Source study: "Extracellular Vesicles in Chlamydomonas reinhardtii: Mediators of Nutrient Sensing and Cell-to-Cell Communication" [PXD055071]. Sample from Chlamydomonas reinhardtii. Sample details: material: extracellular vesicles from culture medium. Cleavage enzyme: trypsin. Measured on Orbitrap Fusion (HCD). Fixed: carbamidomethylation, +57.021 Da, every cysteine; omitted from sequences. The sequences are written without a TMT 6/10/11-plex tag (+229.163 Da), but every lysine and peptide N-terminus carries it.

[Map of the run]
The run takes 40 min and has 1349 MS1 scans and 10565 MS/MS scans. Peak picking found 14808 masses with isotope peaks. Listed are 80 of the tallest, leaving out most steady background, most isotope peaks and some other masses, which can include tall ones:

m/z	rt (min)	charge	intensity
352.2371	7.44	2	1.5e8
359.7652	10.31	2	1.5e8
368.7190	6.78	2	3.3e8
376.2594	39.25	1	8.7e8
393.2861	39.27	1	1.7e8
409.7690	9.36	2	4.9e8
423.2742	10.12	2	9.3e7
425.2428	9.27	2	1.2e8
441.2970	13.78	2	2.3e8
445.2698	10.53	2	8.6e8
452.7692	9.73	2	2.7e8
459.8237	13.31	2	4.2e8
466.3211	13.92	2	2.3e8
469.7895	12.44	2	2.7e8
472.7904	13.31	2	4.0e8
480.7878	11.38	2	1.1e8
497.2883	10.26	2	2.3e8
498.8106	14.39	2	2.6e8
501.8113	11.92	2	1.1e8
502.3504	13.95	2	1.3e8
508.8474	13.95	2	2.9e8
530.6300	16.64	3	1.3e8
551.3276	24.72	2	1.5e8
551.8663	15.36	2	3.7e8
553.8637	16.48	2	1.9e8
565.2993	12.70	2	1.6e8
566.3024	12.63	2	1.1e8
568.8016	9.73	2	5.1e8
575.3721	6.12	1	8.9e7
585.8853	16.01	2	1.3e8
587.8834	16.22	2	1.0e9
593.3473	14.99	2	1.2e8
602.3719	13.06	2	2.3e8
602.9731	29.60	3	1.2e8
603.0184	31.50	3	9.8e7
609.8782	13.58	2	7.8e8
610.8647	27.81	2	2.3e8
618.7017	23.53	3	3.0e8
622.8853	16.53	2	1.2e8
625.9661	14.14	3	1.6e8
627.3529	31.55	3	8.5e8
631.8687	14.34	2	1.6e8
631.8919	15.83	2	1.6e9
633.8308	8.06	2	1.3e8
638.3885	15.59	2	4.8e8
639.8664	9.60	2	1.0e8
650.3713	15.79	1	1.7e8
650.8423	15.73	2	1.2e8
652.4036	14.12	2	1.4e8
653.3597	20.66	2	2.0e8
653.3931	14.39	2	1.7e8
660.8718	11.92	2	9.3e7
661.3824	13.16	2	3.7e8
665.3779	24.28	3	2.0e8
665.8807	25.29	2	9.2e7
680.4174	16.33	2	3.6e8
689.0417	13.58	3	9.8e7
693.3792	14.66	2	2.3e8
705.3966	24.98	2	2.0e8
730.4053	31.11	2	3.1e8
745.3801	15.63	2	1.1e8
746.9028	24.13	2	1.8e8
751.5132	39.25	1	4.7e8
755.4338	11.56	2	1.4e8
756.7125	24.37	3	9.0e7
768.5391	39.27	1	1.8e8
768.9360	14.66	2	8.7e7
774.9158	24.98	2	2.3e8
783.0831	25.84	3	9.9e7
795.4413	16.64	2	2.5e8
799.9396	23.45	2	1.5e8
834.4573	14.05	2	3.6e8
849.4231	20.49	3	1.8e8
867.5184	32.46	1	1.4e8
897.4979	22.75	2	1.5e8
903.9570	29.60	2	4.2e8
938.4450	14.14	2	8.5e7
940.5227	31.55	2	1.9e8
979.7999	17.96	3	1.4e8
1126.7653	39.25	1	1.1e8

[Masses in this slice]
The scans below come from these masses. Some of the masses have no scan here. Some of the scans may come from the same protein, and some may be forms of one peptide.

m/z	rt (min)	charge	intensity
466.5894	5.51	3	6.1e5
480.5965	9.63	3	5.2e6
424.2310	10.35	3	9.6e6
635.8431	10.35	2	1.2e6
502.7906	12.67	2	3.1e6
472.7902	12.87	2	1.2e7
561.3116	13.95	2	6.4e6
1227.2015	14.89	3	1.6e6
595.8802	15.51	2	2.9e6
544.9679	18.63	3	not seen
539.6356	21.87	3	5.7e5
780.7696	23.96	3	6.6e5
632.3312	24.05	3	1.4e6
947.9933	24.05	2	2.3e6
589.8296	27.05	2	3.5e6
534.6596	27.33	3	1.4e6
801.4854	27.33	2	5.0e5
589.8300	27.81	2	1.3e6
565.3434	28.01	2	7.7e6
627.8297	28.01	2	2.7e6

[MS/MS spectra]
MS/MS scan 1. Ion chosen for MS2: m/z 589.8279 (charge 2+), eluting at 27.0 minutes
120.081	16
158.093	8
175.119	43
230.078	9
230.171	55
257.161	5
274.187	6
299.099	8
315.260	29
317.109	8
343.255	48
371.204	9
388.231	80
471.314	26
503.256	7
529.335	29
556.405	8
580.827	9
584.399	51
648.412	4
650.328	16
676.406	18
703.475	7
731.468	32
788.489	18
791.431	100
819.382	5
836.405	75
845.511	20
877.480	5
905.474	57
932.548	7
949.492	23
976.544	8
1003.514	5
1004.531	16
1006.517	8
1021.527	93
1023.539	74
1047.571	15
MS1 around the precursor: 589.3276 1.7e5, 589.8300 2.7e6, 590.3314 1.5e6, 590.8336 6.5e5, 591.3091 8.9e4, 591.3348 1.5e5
Candidate: IWFDNVR
Estimated confidence: possible, 60%
Alternative assignments: LWFDNVR (possible, 40%)
Leucine and isoleucine cannot be told apart here.
What each peak is for the leading candidate:
imm. F 120.081
y1-NH3 158.093
y1 175.119
internal DN 230.078
whole tag 230.171
y2-NH3 257.161
y2 274.187
a1 315.260
b1 343.255
y3-NH3 371.204
y3 388.231
y4 503.256
b2 529.335
prec-H2O++ 580.827
a3 648.412
y5 650.328
b3 676.406
b4 791.431
y6-NH3 819.382
y6 836.405
a5 877.480
b5 905.474

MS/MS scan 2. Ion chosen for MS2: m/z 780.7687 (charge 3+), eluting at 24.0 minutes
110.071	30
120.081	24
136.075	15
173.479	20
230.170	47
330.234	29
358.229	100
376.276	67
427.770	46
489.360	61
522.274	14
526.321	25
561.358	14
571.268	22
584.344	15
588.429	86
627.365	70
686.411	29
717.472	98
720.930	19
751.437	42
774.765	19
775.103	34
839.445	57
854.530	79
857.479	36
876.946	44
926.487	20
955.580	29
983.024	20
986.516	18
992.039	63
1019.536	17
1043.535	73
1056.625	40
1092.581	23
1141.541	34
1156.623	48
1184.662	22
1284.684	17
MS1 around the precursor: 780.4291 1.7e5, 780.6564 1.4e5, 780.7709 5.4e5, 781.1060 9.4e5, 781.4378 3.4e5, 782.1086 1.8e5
Candidate: QPATPDFGLQTTHEVIK
Estimated confidence: confident, 99%
What each peak is:
imm. H 110.071
imm. F 120.081
whole tag 230.170
a1 330.234
b1 358.229
y1 376.276
y5++ 427.770
y2 489.360
b3 526.321
y3 588.429
b4 627.365
y4 717.472
y11++ 751.437
prec-H2O+++ 774.765
prec-NH3+++ 775.103
b6 839.445
y5 854.530
y13++ 857.479
b14++ 876.946
b15++ 926.487
y6 955.580
b16++ 983.024
b7 986.516
y16++ 992.039
b8 1043.535
y7 1056.625
b9 1156.623
b10 1284.684

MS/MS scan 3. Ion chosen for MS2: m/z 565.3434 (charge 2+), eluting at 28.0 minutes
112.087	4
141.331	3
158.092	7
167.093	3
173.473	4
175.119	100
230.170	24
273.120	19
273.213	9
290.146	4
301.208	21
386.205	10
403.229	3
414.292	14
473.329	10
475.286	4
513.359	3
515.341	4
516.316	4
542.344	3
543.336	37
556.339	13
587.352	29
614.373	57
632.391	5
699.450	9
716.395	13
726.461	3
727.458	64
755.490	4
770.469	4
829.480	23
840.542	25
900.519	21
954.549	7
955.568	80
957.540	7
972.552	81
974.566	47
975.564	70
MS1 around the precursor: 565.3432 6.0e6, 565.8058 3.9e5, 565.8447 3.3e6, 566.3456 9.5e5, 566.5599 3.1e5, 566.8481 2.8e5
Candidate: ALEALLDR
Estimated confidence: confident, 99%
What each peak is:
imm. R-NH3 112.087
y1-NH3 158.092
y1 175.119
whole tag 230.170
y2-NH3 273.120
a1 273.213
y2 290.146
b1 301.208
y3-NH3 386.205
y3 403.229
b2 414.292
a3 515.341
y4 516.316
b3 543.336
prec-H2O++ 556.339
y5 587.352
b4 614.373
y6 716.395
b5 727.458
y7 829.480
b6 840.542
b7 955.568

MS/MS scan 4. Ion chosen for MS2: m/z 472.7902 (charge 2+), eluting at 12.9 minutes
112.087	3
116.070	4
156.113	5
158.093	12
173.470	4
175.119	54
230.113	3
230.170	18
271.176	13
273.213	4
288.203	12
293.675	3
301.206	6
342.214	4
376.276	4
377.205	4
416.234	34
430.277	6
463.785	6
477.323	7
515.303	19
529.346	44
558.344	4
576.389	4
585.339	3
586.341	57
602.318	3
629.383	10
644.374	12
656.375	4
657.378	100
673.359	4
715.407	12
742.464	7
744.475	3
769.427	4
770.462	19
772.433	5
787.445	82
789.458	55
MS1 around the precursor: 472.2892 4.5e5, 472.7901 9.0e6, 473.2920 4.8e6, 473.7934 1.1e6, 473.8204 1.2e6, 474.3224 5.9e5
Candidate: ADVAALR
Estimated confidence: probable, 85%
Alternative assignments: something else (unlikely, 15%)
What each peak is:
imm. R-NH3 112.087
y1-NH3 158.093
y1 175.119
whole tag 230.170
y2-NH3 271.176
a1 273.213
y2 288.203
b1 301.206
y3-NH3 342.214
b2 416.234
y4 430.277
prec-H2O++ 463.785
b3 515.303
y5 529.346
a4 558.344
b4 586.341
a5 629.383
y6 644.374
b5 657.378
a6 742.464
b6 770.462

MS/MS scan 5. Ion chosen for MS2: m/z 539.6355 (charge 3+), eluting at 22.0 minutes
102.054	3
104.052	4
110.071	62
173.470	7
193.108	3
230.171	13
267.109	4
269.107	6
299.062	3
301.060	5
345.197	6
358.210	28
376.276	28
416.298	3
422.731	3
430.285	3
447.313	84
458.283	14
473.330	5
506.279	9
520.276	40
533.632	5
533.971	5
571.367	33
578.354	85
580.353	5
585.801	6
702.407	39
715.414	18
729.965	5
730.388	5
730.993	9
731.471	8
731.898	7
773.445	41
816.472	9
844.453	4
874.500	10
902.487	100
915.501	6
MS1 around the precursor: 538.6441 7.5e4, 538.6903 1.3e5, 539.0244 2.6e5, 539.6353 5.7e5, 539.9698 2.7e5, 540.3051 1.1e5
Candidate: DIIMAEHMAK
Estimated confidence: confident, 99%
What each peak is:
imm. E 102.054
imm. M 104.052
imm. H 110.071
whole tag 230.171
internal EH 267.109
internal HM 269.107
b1 345.197
y4++ 358.210
y1 376.276
y5++ 422.731
a2 430.285
y2 447.313
b2 458.283
b7++ 520.276
prec-H2O+++ 533.632
prec-H2O+++ 13C 533.971
b3 571.367
y3 578.354
b8++ 585.801
b4 702.407
y4 715.414
b5 773.445
y5 844.453
b6 902.487
y6 915.501

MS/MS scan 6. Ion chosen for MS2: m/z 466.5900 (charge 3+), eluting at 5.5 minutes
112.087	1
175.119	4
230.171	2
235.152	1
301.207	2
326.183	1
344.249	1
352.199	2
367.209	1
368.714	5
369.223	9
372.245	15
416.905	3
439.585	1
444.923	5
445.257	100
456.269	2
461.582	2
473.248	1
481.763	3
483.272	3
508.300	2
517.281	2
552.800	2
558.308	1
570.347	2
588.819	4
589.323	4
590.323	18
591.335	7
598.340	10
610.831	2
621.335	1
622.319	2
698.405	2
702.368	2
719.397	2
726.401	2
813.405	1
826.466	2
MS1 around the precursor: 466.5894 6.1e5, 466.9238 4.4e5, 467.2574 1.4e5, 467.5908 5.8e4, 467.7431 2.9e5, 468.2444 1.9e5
Candidate: AAPEQM[+15.9949]RPPR
Estimated confidence: confident, 99%
What each peak is:
imm. R-NH3 112.087
y1 175.119
whole tag 230.171
b1 301.207
a2 344.249
y3-NH3 352.199
y3 369.223
b2 372.245
prec-CH4SO+++ 445.257
y4-NH3 508.300
a4 570.347
b4 598.340
a5 698.405
b5 726.401

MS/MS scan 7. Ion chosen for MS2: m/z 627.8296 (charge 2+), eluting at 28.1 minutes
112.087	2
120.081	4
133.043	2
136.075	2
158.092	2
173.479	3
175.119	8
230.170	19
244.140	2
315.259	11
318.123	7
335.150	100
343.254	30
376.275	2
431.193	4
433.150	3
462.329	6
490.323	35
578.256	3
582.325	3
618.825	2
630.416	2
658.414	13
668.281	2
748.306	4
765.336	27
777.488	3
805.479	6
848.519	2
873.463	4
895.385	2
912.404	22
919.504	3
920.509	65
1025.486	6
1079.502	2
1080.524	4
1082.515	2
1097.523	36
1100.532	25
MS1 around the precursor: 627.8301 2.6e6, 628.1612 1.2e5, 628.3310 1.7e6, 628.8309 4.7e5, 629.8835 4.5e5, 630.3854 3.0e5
Candidate: LFPAFDCR
Estimated confidence: confident, 99%
What each peak is:
imm. R-NH3 112.087
imm. F 120.081
imm. C(cam) 133.043
y1-NH3 158.092
y1 175.119
whole tag 230.170
a1 315.259
y2-NH3 318.123
y2 335.150
b1 343.254
internal PAFD 431.193
y3-NH3 433.150
a2 462.329
b2 490.323
prec-H2O++ 618.825
a4 630.416
b4 658.414
y5 668.281
y6-NH3 748.306
y6 765.336
a5 777.488
b5 805.479
y7-NH3 895.385
y7 912.404
b6 920.509

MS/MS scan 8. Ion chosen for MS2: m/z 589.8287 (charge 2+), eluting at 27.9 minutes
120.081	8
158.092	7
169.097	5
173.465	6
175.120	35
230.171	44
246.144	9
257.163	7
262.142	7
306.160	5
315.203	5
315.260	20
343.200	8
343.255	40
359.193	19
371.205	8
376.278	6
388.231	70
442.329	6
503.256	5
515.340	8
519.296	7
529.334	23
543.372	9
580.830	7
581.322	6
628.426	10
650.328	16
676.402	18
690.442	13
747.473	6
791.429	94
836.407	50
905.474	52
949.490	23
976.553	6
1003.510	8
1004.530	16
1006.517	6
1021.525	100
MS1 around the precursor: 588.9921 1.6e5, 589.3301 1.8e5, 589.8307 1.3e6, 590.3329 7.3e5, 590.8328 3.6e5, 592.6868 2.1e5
Candidate: IWFDNVR
Estimated confidence: possible, 60%
Alternative assignments: LWFDNVR (possible, 40%)
Leucine and isoleucine cannot be told apart here.
What each peak is for the leading candidate:
imm. F 120.081
y1-NH3 158.092
y1 175.120
whole tag 230.171
y2-NH3 257.163
a1 315.260
b1 343.255
y3-NH3 371.205
y3 388.231
y4 503.256
b2 529.334
prec-H2O++ 580.830
prec-NH3++ 581.322
y5 650.328
b3 676.402
b4 791.429
y6 836.407
b5 905.474

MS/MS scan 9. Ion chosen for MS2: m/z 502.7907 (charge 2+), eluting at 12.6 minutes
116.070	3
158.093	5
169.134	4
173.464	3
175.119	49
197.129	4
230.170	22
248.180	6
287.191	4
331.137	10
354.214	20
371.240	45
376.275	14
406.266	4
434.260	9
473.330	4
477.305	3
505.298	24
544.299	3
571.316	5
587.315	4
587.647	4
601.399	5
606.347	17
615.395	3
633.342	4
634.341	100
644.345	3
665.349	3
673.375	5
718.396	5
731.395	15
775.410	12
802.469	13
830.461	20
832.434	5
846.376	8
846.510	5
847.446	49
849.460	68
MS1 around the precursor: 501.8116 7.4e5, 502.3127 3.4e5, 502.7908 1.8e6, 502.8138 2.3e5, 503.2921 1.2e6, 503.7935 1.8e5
Candidate: GFAEPVR
Estimated confidence: probable, 85%
Alternative assignments: something else (unlikely, 15%)
What each peak is:
y1-NH3 158.093
internal PV-CO 169.134
y1 175.119
internal PV 197.129
whole tag 230.170
b1 287.191
y3-NH3 354.214
y3 371.240
a2 406.266
b2 434.260
a3 477.305
b3 505.298
y5 571.316
a4 606.347
b4 634.341
y6 718.396
b5 731.395
a6 802.469
b6 830.461

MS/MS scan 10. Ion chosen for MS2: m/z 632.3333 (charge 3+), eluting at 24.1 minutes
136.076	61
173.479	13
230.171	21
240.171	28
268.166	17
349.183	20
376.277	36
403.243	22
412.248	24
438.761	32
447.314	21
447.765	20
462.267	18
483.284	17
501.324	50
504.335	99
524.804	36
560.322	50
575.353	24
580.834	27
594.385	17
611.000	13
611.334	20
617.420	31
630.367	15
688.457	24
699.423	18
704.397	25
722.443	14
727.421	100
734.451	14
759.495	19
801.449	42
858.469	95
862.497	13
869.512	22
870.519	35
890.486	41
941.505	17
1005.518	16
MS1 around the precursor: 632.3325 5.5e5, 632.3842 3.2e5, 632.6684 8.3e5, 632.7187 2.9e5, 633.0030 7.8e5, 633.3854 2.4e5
Candidate: IGTPEYM[+15.9949]GPELISSR
Estimated confidence: confident, 99%
What each peak is:
imm. Y 136.076
whole tag 230.171
y3 349.183
y4 462.267
b3 501.324
y5 575.353
prec-CH4SO+++ 611.000
prec-CH4SO+++ 13C 611.334
a5 699.423
y6 704.397
b5 727.421
y7 801.449
y8 858.469
b6 890.486
y9-CH4SO 941.505

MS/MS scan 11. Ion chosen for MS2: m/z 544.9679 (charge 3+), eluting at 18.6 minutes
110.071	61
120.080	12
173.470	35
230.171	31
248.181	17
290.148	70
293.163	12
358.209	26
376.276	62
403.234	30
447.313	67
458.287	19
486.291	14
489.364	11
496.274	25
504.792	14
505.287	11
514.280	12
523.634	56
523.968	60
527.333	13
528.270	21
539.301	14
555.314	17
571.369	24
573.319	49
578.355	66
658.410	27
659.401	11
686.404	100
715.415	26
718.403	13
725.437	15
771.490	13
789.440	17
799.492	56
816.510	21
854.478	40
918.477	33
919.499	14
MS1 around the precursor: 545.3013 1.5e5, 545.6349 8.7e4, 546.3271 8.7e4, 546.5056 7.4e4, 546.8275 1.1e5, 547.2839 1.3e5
Relative to scan 5, the neutral mass is about 16.00 Da heavier. Recurring here: scan 5's b2, b3, y1, y2, y3, y4 and y4++. Shifted by that mass, divided by the ion's charge: that scan's b4 to 718.403, b5 to 789.440, b6 to 918.477, b7++ to 528.270.
Candidate: DIIM[+15.9949]AEHMAK
Estimated confidence: confident, 99%
What each peak is:
imm. H 110.071
whole tag 230.171
y4++ 358.209
y1 376.276
y2 447.313
b2 458.287
prec-CH4SO+++ 523.634
prec-CH4SO+++ 13C 523.968
b7++ 528.270
prec-NH3+++ 539.301
b3 571.369
y3 578.355
y4 715.415
b4 718.403
b5-CH4SO 725.437
b5 789.440
b6 918.477

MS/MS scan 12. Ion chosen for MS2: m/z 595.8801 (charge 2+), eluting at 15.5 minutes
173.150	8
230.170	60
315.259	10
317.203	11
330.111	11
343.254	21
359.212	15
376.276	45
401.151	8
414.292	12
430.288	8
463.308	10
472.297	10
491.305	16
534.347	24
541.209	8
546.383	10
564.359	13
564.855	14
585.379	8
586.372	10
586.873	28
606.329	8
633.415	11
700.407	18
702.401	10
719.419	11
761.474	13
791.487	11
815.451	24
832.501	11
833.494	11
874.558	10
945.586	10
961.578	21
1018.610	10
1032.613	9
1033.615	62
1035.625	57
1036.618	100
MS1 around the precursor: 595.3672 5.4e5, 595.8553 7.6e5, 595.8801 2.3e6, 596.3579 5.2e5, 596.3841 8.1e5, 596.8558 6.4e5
Candidate: SLSQGLK
Estimated confidence: probable, 95%
What each peak is:
whole tag 230.170
b1 317.203
y1 376.276
b2 430.288
y3 546.383
prec-H2O++ 586.873
b5 702.401
y5 761.474
y6 874.558

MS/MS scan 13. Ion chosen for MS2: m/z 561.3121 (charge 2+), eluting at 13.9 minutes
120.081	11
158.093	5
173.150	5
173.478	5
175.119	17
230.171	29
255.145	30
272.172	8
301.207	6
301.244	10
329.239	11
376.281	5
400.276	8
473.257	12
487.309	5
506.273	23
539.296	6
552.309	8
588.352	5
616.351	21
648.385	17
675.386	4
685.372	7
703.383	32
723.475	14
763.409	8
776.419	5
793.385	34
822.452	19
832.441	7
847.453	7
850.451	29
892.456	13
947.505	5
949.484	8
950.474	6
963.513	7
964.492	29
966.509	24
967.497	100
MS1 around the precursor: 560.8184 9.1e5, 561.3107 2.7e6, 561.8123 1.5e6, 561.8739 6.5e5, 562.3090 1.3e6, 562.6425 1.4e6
Candidate: VGTESFPR
Estimated confidence: confident, 99%
What each peak is:
imm. F 120.081
y1-NH3 158.093
y1 175.119
whole tag 230.171
y2-NH3 255.145
y2 272.172
a1 301.244
b1 329.239
b3 487.309
y4 506.273
prec-H2O++ 552.309
a4 588.352
b4 616.351
a5 675.386
b5-H2O 685.372
b5 703.383
y7 793.385
a6 822.452
b6-H2O 832.441
b6 850.451
b7 947.505

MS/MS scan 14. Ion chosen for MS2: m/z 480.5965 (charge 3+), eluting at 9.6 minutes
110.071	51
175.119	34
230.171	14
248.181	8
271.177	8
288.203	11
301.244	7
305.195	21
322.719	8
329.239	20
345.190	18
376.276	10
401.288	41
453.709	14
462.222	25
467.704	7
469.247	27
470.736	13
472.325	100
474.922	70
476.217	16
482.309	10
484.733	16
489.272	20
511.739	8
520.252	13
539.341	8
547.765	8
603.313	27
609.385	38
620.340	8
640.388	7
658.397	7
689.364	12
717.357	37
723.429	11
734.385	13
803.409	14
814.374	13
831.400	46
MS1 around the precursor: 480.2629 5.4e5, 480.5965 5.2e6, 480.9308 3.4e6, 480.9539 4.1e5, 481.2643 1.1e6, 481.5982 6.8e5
Candidate: VCNNNHALIR
Estimated confidence: confident, 99%
What each peak is:
imm. H 110.071
y1 175.119
whole tag 230.171
y2-NH3 271.177
y2 288.203
a1 301.244
y5++ 305.195
b1 329.239
y3 401.288
y4 472.325
prec-NH3+++ 474.922
b6-NH3++ 476.217
b6++ 484.733
b2 489.272
b7-NH3++ 511.739
b7++ 520.252
y9-NH3++ 547.765
b3 603.313
y5 609.385
a4 689.364
b4 717.357
y6 723.429
a5 803.409
b5-NH3 814.374
b5 831.400

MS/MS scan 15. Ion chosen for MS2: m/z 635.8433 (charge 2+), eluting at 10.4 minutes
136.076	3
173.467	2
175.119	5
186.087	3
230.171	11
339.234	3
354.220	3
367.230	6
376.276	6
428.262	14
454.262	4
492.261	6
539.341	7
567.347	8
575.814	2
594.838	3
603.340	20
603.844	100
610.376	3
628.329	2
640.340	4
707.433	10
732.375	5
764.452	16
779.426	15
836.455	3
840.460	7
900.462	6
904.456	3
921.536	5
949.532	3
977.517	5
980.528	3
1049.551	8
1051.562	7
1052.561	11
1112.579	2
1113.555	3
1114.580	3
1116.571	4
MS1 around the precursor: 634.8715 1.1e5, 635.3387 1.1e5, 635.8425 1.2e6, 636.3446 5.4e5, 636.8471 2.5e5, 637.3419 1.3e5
Candidate: HSLPDGIM[+15.9949]R
Estimated confidence: confident, 99%
What each peak is:
y1 175.119
whole tag 230.171
a1 339.234
b1 367.230
y4-CH4SO 428.262
b2 454.262
y4 492.261
b3 567.347
prec-CH4SO++ 603.844
y6-CH4SO 640.340
b5 779.426
b6 836.455
y8-CH4SO 840.460
y8 904.456
a7 921.536
b7 949.532

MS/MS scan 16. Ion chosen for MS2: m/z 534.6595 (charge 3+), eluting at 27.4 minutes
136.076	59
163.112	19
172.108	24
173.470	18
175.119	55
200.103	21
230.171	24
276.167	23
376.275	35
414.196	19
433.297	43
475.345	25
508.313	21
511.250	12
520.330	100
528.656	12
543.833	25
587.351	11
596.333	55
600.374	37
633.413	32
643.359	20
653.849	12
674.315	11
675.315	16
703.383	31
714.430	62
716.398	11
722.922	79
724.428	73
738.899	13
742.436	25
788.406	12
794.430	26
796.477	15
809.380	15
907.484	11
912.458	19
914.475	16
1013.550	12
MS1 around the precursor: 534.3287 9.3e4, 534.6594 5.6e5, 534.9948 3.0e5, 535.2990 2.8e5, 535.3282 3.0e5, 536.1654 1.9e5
Against scan 3, this peptide measures about 472.28 Da heavier. Recurring here: that scan's y1, y5 and y6.
Candidate: DKALEALLDR
Estimated confidence: confident, 98%
What each peak is:
y1 175.119
whole tag 230.171
b5++ 508.313
prec-H2O+++ 528.656
b6++ 543.833
y5 587.351
b7++ 600.374
b9++ 714.430
y6 716.398

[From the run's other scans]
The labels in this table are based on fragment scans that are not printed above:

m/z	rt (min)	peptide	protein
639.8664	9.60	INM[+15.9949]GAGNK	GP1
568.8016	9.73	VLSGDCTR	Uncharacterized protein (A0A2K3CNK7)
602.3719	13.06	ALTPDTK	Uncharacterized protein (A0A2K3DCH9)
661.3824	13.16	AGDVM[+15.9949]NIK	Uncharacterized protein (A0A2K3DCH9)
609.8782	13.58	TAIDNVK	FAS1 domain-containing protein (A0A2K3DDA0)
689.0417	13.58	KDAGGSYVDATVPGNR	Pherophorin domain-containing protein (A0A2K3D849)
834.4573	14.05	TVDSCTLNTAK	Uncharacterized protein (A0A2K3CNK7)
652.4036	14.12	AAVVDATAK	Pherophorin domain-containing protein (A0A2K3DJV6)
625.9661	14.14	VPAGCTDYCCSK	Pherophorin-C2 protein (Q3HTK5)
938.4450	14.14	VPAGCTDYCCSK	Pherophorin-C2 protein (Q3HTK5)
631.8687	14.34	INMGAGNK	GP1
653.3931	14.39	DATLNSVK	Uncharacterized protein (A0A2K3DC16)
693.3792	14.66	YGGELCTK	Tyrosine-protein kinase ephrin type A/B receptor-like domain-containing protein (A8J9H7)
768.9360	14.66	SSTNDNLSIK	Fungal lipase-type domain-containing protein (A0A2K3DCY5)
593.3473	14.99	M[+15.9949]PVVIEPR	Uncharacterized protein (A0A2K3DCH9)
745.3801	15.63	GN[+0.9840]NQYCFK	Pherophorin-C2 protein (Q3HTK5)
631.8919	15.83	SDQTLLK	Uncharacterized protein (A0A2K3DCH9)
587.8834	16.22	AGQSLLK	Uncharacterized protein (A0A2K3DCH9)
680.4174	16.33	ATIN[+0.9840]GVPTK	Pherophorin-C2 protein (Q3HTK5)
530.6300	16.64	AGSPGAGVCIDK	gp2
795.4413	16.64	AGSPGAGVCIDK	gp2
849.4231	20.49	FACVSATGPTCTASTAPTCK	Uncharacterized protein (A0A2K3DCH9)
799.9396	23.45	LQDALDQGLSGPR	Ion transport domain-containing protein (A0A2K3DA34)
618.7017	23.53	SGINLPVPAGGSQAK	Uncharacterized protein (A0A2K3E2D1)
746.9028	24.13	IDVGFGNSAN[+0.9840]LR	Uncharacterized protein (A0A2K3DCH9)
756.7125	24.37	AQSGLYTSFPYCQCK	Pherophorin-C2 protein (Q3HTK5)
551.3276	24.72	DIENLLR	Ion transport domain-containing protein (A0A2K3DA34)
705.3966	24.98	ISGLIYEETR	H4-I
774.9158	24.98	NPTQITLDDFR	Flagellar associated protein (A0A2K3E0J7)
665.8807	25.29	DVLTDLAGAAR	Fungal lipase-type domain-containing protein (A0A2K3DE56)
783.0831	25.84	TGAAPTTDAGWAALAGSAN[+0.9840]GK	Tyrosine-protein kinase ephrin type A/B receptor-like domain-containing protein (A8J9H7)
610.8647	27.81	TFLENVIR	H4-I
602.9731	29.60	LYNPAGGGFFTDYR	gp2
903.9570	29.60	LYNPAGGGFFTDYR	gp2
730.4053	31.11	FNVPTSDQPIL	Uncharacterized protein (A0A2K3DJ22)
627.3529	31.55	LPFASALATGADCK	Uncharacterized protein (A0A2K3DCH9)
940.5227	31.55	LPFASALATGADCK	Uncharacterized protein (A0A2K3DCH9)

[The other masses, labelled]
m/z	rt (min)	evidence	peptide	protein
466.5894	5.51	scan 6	AAPEQM[+15.9949]RPPR	Beta-ureidopropionase (A8HPY4)
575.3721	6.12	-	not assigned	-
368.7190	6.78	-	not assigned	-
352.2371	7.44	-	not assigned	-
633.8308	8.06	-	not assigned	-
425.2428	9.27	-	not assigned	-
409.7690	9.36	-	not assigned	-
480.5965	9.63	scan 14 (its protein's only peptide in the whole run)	VCNNNHALIR	Uncharacterized protein (A8JIE5) (rests on one peptide)
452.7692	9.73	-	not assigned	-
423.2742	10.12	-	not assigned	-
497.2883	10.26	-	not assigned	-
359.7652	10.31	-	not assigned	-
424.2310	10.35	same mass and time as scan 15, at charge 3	HSLPDGIM[+15.9949]R	Adenosylhomocysteinase (A8IXE0)
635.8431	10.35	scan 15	HSLPDGIM[+15.9949]R	Adenosylhomocysteinase (A8IXE0)
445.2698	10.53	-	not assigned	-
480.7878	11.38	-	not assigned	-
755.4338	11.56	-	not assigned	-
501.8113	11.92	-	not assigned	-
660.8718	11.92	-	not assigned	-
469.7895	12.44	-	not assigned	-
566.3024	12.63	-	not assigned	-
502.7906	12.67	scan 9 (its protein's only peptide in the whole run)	GFAEPVR	Uncharacterized protein (A0A2K3DB26) (rests on one peptide)
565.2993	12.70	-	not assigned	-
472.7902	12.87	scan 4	ADVAALR	Acyl-coenzyme A oxidase (A0A2K3CUM5)
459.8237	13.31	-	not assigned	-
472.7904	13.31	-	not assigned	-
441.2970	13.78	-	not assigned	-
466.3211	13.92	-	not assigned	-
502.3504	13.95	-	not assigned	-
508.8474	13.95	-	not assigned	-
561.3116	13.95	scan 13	VGTESFPR	Beta-ureidopropionase (A8HPY4)
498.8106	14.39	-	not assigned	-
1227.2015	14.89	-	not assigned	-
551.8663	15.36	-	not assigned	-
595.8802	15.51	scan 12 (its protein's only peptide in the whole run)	SLSQGLK	petC (rests on one peptide)
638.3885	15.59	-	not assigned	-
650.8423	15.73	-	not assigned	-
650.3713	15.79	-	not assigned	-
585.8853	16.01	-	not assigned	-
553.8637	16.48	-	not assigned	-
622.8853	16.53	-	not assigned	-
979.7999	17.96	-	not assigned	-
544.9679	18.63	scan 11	DIIM[+15.9949]AEHMAK	Adenosylhomocysteinase (A8IXE0)
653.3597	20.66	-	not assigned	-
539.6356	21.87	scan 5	DIIMAEHMAK	Adenosylhomocysteinase (A8IXE0)
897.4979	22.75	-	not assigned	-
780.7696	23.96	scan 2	QPATPDFGLQTTHEVIK	Uncharacterized protein (A8J8I4)
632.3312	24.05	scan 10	IGTPEYM[+15.9949]GPELISSR	Uncharacterized protein (A8J8I4)
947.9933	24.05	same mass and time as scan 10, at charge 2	IGTPEYM[+15.9949]GPELISSR	Uncharacterized protein (A8J8I4)
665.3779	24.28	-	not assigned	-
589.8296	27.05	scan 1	IWFDNVR (I or L uncertain)	Acyl-coenzyme A oxidase (A0A2K3CUM5)
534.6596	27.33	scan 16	DKALEALLDR	Uncharacterized protein (A8J8I4)
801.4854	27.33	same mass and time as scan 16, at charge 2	DKALEALLDR	Uncharacterized protein (A8J8I4)
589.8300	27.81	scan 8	IWFDNVR (I or L uncertain)	Acyl-coenzyme A oxidase (A0A2K3CUM5)
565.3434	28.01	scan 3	ALEALLDR	Uncharacterized protein (A8J8I4)
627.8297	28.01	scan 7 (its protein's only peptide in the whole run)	LFPAFDCR	Pherophorin domain-containing protein (A0A2K3CP86) (rests on one peptide)
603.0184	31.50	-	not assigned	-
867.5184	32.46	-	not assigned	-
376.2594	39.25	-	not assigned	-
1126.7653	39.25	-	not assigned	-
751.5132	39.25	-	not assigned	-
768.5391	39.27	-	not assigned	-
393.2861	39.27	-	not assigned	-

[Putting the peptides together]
- Scans 1, 4 and 8: 2 peptides of Acyl-coenzyme A oxidase (CHLRE_16g687350v5, A0A2K3CUM5). These scans cover residues 257-263 and 582-588 of its 632 residues.
- Scans 2, 3, 10 and 16: 4 peptides of Uncharacterized protein (CHLRE_16g657350v5, A8J8I4). These scans cover residues 35-51, 217-231 and 364-373 of its 416 residues.
- Scans 5, 11 and 15: 2 peptides of Adenosylhomocysteinase (CHLRE_03g204250v5, A8IXE0). These scans cover residues 245-253 and 328-337 of its 483 residues.
- Scans 6 and 13: 2 peptides of Beta-ureidopropionase (CHLRE_01g022650v5, A8HPY4). These scans cover residues 68-77 and 295-302 of its 393 residues.